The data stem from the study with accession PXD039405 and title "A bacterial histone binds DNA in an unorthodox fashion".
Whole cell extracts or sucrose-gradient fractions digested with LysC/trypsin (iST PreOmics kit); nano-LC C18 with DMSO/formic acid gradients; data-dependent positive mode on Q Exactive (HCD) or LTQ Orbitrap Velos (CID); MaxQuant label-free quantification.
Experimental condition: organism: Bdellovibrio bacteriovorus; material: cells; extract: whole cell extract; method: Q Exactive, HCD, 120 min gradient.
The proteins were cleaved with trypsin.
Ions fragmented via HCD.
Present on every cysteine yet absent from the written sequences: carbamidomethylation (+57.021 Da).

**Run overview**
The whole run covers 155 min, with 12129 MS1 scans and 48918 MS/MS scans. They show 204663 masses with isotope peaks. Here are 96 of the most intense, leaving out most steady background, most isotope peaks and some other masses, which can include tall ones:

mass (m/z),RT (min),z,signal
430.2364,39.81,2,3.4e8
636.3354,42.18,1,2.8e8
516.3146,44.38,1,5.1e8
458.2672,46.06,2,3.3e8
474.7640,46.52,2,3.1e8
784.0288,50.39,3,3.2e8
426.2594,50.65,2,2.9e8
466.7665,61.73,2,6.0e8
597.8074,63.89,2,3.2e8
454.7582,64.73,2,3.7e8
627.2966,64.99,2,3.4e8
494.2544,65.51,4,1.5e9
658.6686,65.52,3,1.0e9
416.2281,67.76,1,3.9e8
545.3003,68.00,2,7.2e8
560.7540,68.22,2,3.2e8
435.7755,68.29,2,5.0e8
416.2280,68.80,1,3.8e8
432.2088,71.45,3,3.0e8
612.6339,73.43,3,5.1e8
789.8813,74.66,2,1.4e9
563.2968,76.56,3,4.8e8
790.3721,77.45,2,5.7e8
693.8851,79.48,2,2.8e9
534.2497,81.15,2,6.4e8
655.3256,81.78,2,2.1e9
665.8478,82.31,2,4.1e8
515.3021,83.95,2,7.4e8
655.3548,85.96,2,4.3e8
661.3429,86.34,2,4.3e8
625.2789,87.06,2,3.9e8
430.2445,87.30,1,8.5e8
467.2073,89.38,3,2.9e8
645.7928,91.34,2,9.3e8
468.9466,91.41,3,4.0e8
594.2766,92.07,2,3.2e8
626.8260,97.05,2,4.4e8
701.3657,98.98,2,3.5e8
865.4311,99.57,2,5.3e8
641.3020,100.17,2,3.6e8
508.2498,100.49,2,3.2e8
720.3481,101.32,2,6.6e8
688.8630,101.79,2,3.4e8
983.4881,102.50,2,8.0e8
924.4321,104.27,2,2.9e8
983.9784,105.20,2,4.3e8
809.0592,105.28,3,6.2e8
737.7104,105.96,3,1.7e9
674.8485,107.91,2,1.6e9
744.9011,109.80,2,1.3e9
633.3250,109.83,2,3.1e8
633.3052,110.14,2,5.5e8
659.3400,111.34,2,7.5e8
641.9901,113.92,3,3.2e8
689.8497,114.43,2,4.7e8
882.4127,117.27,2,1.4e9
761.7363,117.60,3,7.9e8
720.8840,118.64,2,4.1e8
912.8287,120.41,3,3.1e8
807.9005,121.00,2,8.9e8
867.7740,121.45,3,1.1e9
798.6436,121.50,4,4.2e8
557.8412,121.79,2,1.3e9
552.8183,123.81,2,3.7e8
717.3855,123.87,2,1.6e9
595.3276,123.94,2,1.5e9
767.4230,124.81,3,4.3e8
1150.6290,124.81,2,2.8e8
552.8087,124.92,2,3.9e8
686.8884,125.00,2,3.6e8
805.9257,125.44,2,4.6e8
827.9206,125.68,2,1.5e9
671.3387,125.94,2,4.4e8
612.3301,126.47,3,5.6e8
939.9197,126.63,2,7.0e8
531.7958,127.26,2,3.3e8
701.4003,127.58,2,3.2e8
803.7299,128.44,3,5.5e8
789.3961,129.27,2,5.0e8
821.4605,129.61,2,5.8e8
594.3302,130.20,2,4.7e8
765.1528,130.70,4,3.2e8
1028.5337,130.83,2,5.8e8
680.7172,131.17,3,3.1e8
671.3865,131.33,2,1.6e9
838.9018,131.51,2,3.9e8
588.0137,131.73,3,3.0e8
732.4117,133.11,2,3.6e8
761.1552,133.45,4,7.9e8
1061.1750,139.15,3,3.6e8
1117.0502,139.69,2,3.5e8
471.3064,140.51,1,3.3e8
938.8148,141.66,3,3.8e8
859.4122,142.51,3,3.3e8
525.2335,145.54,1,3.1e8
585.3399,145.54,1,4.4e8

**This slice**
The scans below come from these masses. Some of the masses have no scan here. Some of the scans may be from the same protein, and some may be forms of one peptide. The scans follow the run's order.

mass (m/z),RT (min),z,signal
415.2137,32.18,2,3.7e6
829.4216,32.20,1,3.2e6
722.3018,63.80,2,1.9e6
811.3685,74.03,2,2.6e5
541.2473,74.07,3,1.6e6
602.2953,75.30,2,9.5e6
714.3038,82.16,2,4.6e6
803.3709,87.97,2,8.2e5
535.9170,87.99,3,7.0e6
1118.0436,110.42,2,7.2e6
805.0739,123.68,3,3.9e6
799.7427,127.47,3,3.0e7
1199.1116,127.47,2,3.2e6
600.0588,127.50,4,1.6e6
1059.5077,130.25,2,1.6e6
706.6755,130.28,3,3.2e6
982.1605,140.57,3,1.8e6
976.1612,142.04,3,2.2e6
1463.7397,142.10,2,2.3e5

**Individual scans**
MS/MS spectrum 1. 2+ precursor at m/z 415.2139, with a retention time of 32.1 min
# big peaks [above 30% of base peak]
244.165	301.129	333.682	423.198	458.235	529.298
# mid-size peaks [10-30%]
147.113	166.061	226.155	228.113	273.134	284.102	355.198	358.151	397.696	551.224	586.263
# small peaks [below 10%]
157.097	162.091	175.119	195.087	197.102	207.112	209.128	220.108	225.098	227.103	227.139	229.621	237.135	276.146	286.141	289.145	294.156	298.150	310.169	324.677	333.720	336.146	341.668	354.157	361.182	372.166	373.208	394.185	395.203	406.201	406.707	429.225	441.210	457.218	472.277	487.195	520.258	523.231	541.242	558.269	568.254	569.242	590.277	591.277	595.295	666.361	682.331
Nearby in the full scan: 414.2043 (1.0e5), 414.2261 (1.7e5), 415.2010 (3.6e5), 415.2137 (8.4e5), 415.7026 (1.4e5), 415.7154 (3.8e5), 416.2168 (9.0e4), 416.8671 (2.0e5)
Best hit: YHGVEPK (high)
Marked peaks: y1+ (147.11) | int. GV (157.10) | int. HG (195.09) | b4-H2O++ (220.11) | y2-H2O+ (226.16) | int. EP (227.10) | y2-NH3+ (227.14) | y2+ (244.17) | a2+ (273.13) | int. GVE (286.14) | int. HGV (294.16) | b2+ (301.13) | y6-H2O++ (324.68) | y6++ (333.68) | y3-H2O+ (355.20) | b3+ (358.15) | y3+ (373.21) | int. HGVE (423.20) | a4+ (429.23) | b4+ (457.22) | y4+ (472.28) | y5+ (529.30) | a5+ (558.27) | b5-H2O+ (568.25) | b5+ (586.26) | y6+ (666.36)

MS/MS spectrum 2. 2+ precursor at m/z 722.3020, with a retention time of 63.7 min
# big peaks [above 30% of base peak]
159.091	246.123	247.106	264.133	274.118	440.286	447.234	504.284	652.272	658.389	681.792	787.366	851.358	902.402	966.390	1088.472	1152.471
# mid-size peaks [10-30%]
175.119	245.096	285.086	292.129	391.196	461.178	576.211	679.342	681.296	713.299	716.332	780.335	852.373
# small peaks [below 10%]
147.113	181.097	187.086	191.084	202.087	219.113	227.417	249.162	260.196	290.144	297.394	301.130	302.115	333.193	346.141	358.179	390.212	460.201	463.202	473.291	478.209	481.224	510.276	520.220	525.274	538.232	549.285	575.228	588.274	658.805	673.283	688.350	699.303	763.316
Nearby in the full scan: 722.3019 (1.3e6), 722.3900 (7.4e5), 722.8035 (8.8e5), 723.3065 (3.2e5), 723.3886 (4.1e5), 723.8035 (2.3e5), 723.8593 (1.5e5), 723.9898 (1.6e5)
Best hit: QYWDAQNM(+15.99)TDR (high)
Marked peaks: W immonium (159.09) | y1+ (175.12) | a2+ (264.13) | b2-H2O+ (274.12) | y2+ (290.14) | b2+ (292.13) | y3+ (391.20) | b3-H2O+ (460.20) | b3-NH3+ (461.18) | b3+ (478.21) | y4-H2O+ (520.22) | y4+ (538.23) | b4-H2O+ (575.23) | b4-NH3+ (576.21) | y5-CH4SO+ (588.27) | y5+ (652.27) | precursor-H2O++ (713.30) | y6-CH4SO+ (716.33) | y6-NH3+ (763.32) | y6+ (780.34) | y7-CH4SO+ (787.37) | y7+ (851.36) | y8+ (966.39) | y9-CH4SO+ (1088.47) | y9+ (1152.47)

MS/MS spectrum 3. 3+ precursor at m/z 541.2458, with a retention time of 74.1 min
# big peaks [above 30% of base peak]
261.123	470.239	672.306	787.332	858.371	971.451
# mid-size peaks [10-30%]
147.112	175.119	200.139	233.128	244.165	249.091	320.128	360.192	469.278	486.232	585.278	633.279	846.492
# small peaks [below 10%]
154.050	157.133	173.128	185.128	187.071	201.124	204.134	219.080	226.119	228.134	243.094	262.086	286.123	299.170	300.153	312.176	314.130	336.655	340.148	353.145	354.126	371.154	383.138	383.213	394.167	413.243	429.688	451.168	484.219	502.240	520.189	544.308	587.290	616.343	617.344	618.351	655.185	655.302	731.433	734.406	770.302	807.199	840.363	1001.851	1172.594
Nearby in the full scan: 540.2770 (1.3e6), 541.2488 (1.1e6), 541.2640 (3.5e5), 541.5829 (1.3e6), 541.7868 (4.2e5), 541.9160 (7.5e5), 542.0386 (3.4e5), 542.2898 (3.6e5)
Best hit: M(+15.99)TAMSILADSDSAHR (fairly high)
Marked peaks: int. LA-CO (157.13) | int. SI-CO (173.13) | y1+ (175.12) | int. LA (185.13) | int. AD (187.07) | int. SI (201.12) | int. MS (219.08) | b2+ (249.09) | int. LAD (300.15) | y2+ (312.18) | b3+ (320.13) | y6++ (336.66) | y3+ (383.21) | y7++ (394.17) | y8++ (429.69) | b4+ (451.17) | y4+ (470.24) | y9++ (486.23) | b5-H2O+ (520.19) | y5+ (585.28) | b6-H2O+ (633.28) | y6+ (672.31) | y7-NH3+ (770.30) | y7+ (787.33) | y8-H2O+ (840.36) | y8+ (858.37) | y9+ (971.45)

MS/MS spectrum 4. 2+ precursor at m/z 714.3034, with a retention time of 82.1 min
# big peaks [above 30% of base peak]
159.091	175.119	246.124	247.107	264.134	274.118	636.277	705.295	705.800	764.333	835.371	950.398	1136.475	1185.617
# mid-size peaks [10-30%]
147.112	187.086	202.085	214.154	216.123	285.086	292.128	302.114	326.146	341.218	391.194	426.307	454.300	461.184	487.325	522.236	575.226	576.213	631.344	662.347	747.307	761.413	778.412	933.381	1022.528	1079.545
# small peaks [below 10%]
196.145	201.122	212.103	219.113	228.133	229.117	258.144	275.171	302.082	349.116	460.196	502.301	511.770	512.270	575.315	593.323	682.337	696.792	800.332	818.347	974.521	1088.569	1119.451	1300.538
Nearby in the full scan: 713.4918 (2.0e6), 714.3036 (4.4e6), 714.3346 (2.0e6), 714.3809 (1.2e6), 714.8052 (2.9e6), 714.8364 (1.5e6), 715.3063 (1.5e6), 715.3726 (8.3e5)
Relative to scan 2, the neutral mass is about 16.00 Da lighter. Recurring here: that scan's b2+, y1+ and y3+. Shifted by that mass: that scan's y4+ to 522.24, y5+ to 636.28, y6+ to 764.33, y7+ to 835.37, y8+ to 950.40.
Best hit: QYWDAQNMTDR (high)
Marked peaks: W immonium (159.09) | y1+ (175.12) | a2+ (264.13) | b2-H2O+ (274.12) | b2+ (292.13) | int. WD (302.11) | y3+ (391.19) | b3-H2O+ (460.20) | b3-NH3+ (461.18) | y4+ (522.24) | b4-H2O+ (575.23) | b4-NH3+ (576.21) | y5+ (636.28) | precursor-H2O++ (705.30) | precursor-H2O++ isotope (705.80) | y6-NH3+ (747.31) | y6+ (764.33) | y7-NH3+ (818.35) | y7+ (835.37) | y8-NH3+ (933.38) | y8+ (950.40) | y9-NH3+ (1119.45) | y9+ (1136.48)

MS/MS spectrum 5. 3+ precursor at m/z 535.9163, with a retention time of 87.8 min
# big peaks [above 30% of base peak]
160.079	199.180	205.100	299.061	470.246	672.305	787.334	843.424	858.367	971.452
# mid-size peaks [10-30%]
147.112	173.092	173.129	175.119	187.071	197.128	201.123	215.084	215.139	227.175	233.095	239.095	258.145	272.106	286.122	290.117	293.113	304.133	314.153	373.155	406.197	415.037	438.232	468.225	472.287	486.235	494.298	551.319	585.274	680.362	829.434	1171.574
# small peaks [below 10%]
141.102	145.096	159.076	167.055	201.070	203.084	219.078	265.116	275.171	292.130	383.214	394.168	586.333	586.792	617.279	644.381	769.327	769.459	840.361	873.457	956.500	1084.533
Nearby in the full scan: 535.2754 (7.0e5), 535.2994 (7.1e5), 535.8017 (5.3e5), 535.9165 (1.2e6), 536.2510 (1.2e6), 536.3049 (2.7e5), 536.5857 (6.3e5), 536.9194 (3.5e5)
Relative to scan 3, this peptide measures about 15.99 Da lighter. Shared peaks include scan 3's y4+, y5+, y6+, y7+, y7++, y8+, y9+ and y9++. Moved by the same mass: that scan's b2+ to 233.10, b3+ to 304.13.
Best hit: MTAMSILADSDSAHR (high)
Marked peaks: int. TA-CO (145.10) | int. SA (159.08) | int. TA (173.09) | int. SI-CO (173.13) | y1+ (175.12) | int. AD (187.07) | int. IL-CO (199.18) | int. MS-H2O (201.07) | int. SI (201.12) | int. AM (203.08) | a2+ (205.10) | b2-H2O+ (215.08) | int. MS (219.08) | int. IL (227.18) | b2+ (233.10) | int. AMS-H2O (272.11) | b3-H2O+ (286.12) | int. AMS (290.12) | b3+ (304.13) | y3+ (383.21) | y7++ (394.17) | y4+ (470.25) | y9++ (486.24) | y5+ (585.27) | b6-H2O+ (617.28) | y6+ (672.31) | y7-H2O+ (769.33) | y7+ (787.33) | y8-H2O+ (840.36) | y8+ (858.37) | y9+ (971.45) | y10+ (1084.53) | y11+ (1171.57)

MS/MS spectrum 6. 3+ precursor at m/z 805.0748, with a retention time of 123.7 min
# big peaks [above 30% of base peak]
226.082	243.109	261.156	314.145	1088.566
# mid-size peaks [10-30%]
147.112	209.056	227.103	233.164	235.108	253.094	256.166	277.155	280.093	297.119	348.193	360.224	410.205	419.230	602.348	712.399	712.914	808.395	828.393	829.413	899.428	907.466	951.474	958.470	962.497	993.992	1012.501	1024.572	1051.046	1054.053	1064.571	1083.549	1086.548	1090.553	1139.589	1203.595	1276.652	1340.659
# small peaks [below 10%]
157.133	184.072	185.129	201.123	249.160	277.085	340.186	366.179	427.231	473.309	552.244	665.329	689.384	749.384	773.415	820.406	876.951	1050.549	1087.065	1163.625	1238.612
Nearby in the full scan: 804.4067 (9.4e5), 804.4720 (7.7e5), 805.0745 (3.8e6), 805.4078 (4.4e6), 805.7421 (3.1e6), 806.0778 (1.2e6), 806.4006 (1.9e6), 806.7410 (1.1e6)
Best hit: NQALAYLADLHDPEIM(+15.99)EIVNK (high)
Marked peaks: y1+ (147.11) | int. AL-CO (157.13) | int. AL (185.13) | b2-NH3+ (226.08) | int. PE (227.10) | int. AY (235.11) | b2+ (243.11) | int. YL-CO (249.16) | int. HD (253.09) | int. ALA (256.17) | y2+ (261.16) | int. M(+15.99)E (277.09) | int. YL (277.16) | b3-NH3+ (297.12) | b3+ (314.15) | int. PEI (340.19) | int. LAY (348.19) | y3+ (360.22) | int. DLH (366.18) | b4-NH3+ (410.21) | int. ALAY (419.23) | b4+ (427.23) | y4+ (473.31) | y5+ (602.35) | y6+ (749.38) | y14++ (820.41) | y15++ (876.95) | y16++ (958.47) | y17++ (993.99) | y9-CH4SO+ (1024.57) | y18++ (1050.55) | y18++ isotope (1051.05) | y9+ (1088.57) | y10-CH4SO+ (1139.59) | y10+ (1203.60) | y11-CH4SO+ (1276.65) | y11+ (1340.66)

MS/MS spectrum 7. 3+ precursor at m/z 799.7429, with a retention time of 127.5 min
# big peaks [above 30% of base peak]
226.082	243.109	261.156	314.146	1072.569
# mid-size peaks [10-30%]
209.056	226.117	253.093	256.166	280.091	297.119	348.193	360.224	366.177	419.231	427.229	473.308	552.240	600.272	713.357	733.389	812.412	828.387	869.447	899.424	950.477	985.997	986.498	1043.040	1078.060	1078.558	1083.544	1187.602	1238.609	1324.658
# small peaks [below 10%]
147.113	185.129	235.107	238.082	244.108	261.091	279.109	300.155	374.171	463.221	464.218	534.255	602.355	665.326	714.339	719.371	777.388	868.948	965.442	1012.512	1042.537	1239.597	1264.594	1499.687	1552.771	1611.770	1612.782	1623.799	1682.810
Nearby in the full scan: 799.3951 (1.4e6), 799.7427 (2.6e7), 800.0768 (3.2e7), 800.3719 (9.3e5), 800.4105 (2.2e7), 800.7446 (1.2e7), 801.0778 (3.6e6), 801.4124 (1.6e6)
Compared with scan 6, the neutral mass is about 16.00 Da lighter. The peaks in common include that scan's b2+, b3+, b4+, y1+, y2+, y3+, y4+ and y5+. Shifted by that mass, divided by the ion's charge: scan 6's y6+ to 733.39, y9+ to 1072.57, y10+ to 1187.60, y11+ to 1324.66, y14++ to 812.41.
Best hit: NQALAYLADLHDPEIMEIVNK (high)
Marked peaks: y1+ (147.11) | int. AL (185.13) | b2-NH3+ (226.08) | int. AY (235.11) | b2+ (243.11) | int. HD (253.09) | int. ALA (256.17) | int. ME (261.09) | y2+ (261.16) | b3-NH3+ (297.12) | int. LAD (300.16) | b3+ (314.15) | int. LAY (348.19) | y3+ (360.22) | int. DLH (366.18) | int. ALAY (419.23) | b4+ (427.23) | int. YLAD (463.22) | y4+ (473.31) | int. PEIME (600.27) | y5+ (602.36) | int. PEIMEI (713.36) | y12++ (719.37) | y6+ (733.39) | y14++ (812.41) | y15++ (868.95) | y15++ isotope (869.45) | y16++ (950.48) | y17++ (986.00) | y17++ isotope (986.50) | y18++ (1042.54) | y18++ isotope (1043.04) | y9+ (1072.57) | y19++ (1078.06) | y19++ isotope (1078.56) | y10+ (1187.60) | y11+ (1324.66) | y13+ (1552.77) | y14+ (1623.80)

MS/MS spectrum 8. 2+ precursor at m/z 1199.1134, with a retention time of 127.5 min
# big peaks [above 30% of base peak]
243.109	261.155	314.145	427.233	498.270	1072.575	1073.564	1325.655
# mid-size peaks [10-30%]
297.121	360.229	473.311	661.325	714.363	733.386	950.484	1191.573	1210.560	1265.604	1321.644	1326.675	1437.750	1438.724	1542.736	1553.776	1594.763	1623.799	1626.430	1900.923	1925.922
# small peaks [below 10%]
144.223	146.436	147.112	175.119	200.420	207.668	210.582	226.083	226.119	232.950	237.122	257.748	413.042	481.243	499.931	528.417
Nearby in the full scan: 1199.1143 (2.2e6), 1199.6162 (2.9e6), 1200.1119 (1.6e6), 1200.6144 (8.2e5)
The same neutral mass as scan 7, in a different charge state and at about the same time. The peaks in common include that scan's y1+, y2+, y3+, y4+, y6+, y9+, y14+ and y16++.
Best hit: NQALAYLADLHDPEIMEIVNK (high)
Marked peaks: y1+ (147.11) | b2-NH3+ (226.08) | b2+ (243.11) | y2+ (261.16) | b3-NH3+ (297.12) | b3+ (314.15) | y3+ (360.23) | b4+ (427.23) | y4+ (473.31) | b5-NH3+ (481.24) | b5+ (498.27) | b6+ (661.33) | y6+ (733.39) | y16++ (950.48) | y9+ (1072.58) | b10+ (1073.56) | b12+ (1325.66) | y12+ (1437.75) | y14+ (1623.80)

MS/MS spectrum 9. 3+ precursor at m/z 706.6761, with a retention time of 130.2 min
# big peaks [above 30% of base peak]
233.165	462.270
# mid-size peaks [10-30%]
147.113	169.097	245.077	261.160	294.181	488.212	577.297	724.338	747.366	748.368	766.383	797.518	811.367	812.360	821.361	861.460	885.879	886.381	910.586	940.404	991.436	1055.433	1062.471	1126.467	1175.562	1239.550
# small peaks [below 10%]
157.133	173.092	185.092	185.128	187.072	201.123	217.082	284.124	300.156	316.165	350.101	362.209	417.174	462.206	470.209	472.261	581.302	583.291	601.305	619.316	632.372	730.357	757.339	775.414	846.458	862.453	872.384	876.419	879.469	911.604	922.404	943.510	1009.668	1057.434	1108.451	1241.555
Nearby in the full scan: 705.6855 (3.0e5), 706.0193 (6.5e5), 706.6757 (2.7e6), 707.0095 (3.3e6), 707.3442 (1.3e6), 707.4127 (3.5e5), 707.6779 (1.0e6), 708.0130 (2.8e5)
Best hit: FITTMTAILADESM(+15.99)DPAFK (high)
Marked peaks: y1+ (147.11) | int. AI-CO (157.13) | int. PA (169.10) | int. TA (173.09) | int. AI (185.13) | int. AD (187.07) | int. ES (217.08) | a2+ (233.17) | int. DE (245.08) | b2+ (261.16) | int. DPA (284.12) | y2+ (294.18) | int. LAD (300.16) | int. PAF (316.17) | int. SM(+15.99)D (350.10) | b3+ (362.21) | y4+ (462.27) | y5+ (577.30) | y6+ (724.34) | y7-CH4SO+ (747.37) | b7-H2O+ (748.37) | b7+ (766.38) | y7+ (811.37) | b8-H2O+ (861.46) | b8+ (879.47) | y8-H2O+ (922.40) | y8+ (940.40) | y9-CH4SO+ (991.44) | y9+ (1055.43) | y10-CH4SO+ (1062.47) | y10-H2O+ (1108.45) | y10+ (1126.47) | y11-CH4SO+ (1175.56) | y11+ (1239.55)

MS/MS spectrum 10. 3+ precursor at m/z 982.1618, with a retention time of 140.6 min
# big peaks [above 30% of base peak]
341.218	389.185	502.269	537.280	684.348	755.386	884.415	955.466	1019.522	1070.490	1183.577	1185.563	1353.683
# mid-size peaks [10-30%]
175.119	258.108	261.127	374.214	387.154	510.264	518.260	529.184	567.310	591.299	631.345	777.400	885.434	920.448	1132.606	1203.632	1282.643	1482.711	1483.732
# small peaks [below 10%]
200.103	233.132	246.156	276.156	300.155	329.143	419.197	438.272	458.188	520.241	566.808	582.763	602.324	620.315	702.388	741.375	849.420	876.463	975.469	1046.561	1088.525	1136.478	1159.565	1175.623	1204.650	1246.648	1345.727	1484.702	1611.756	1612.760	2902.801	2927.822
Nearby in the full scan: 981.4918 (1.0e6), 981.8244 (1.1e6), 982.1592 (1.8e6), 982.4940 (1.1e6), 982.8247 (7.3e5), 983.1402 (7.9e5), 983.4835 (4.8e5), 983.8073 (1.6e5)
Best hit: M(+15.99)LQLPSYAVLAQEEAVLDAEAFYQAR selected as M+2 (high)
Marked peaks: y1+ (175.12) | int. AQ (200.10) | a2+ (233.13) | y2+ (246.16) | int. QE (258.11) | b2+ (261.13) | int. EAV (300.16) | int. AQE (329.14) | y3+ (374.21) | int. QEE (387.15) | b3+ (389.19) | b4-CH4SO+ (438.27) | int. AQEE (458.19) | b4+ (502.27) | int. PSYAV (518.26) | y4+ (537.28) | int. PSYAVL (631.35) | y5+ (684.35) | y6+ (755.39) | b7+ (849.42) | y7+ (884.42) | b8+ (920.45) | y8+ (955.47) | b9+ (1019.52) | y9+ (1070.49) | b10+ (1132.61) | y10+ (1183.58) | b11+ (1203.63) | y11+ (1282.64) | y12+ (1353.68) | y13+ (1482.71) | y14+ (1611.76) | y14+ isotope (1612.76)

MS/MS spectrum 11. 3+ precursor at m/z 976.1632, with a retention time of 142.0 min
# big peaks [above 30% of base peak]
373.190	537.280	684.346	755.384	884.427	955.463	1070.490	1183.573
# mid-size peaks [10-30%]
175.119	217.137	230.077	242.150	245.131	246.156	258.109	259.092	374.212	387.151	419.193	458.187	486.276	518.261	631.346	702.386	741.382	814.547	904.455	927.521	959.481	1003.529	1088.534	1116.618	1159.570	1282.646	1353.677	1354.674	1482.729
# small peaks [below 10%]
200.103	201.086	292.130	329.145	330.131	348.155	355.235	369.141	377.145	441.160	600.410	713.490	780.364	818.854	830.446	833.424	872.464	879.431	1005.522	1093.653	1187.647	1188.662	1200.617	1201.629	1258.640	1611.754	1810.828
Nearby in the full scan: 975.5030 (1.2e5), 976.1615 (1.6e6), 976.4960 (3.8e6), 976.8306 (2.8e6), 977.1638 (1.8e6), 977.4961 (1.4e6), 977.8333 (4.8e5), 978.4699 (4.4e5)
Best hit: MLQLPSYAVLAQEEAVLDAEAFYQAR (high)
Marked peaks: y1+ (175.12) | int. AQ (200.10) | int. EA (201.09) | a2+ (217.14) | int. LQ (242.15) | b2+ (245.13) | y2+ (246.16) | int. QE (258.11) | int. EE (259.09) | int. YQ (292.13) | int. AQE (329.15) | int. EEA (330.13) | int. PSY (348.16) | int. LQL (355.24) | int. QEE-H2O (369.14) | b3+ (373.19) | y3+ (374.21) | int. QEE (387.15) | int. PSYA (419.19) | int. AQEE (458.19) | b4+ (486.28) | int. PSYAV (518.26) | y4+ (537.28) | int. PSYAVL (631.35) | y5+ (684.35) | y6+ (755.38) | b7+ (833.42) | y7+ (884.43) | b8+ (904.46) | y8+ (955.46) | b9+ (1003.53) | y9+ (1070.49) | b10+ (1116.62) | y10+ (1183.57) | b11+ (1187.65) | y11+ (1282.65) | y12+ (1353.68) | y12+ isotope (1354.67) | y13+ (1482.73) | y14+ (1611.75)

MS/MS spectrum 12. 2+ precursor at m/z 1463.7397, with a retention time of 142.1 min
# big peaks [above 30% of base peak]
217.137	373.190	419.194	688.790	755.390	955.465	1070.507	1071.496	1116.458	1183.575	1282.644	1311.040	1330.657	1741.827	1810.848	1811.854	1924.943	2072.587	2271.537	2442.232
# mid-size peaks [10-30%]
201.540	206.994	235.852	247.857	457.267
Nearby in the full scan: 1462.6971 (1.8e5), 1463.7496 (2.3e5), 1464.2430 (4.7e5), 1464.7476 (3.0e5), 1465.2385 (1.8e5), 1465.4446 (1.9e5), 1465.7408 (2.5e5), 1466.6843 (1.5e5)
Same neutral mass as scan 11, in a different charge state and at about the same time. Shared peaks include that scan's b3+, y6+, y8+, y10+ and y11+.
Best hit: MLQLPSYAVLAQEEAVLDAEAFYQAR (fairly high)
Marked peaks: a2+ (217.14) | b3+ (373.19) | int. PSYA (419.19) | y6+ (755.39) | y8+ (955.47) | y10+ (1183.58) | y11+ (1282.64) | y16+ (1810.85) | y16+ isotope (1811.85)

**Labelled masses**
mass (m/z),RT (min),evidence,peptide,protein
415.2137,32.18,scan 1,YHGVEPK,pepN
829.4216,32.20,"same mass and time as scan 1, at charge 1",YHGVEPK,pepN
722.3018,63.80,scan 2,QYWDAQNM(+15.99)TDR,pepN
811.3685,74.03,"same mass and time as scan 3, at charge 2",M(+15.99)TAMSILADSDSAHR,pepN
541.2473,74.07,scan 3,M(+15.99)TAMSILADSDSAHR,pepN
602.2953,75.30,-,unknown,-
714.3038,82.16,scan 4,QYWDAQNMTDR,pepN
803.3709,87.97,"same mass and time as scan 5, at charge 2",MTAMSILADSDSAHR,pepN
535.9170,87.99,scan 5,MTAMSILADSDSAHR,pepN
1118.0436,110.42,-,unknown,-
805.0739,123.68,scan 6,NQALAYLADLHDPEIM(+15.99)EIVNK,pepN
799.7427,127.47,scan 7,NQALAYLADLHDPEIMEIVNK,pepN
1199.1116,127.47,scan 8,NQALAYLADLHDPEIMEIVNK,pepN
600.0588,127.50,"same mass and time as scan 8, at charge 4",NQALAYLADLHDPEIMEIVNK,pepN
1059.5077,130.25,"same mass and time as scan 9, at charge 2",FITTMTAILADESM(+15.99)DPAFK,pepN
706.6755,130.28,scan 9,FITTMTAILADESM(+15.99)DPAFK,pepN
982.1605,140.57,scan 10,M(+15.99)LQLPSYAVLAQEEAVLDAEAFYQAR selected as M+2,pepN
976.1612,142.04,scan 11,MLQLPSYAVLAQEEAVLDAEAFYQAR,pepN
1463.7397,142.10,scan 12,MLQLPSYAVLAQEEAVLDAEAFYQAR,pepN

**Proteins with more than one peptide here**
- Scans 1, 2, 3, 4, 5, 6, 7, 8, 9, 10, 11 and 12: 6 peptides of Aminopeptidase N (pepN, Q6MK88). These scans cover residues 597-615, 618-643, 665-671 and 685-731 of its 873 residues.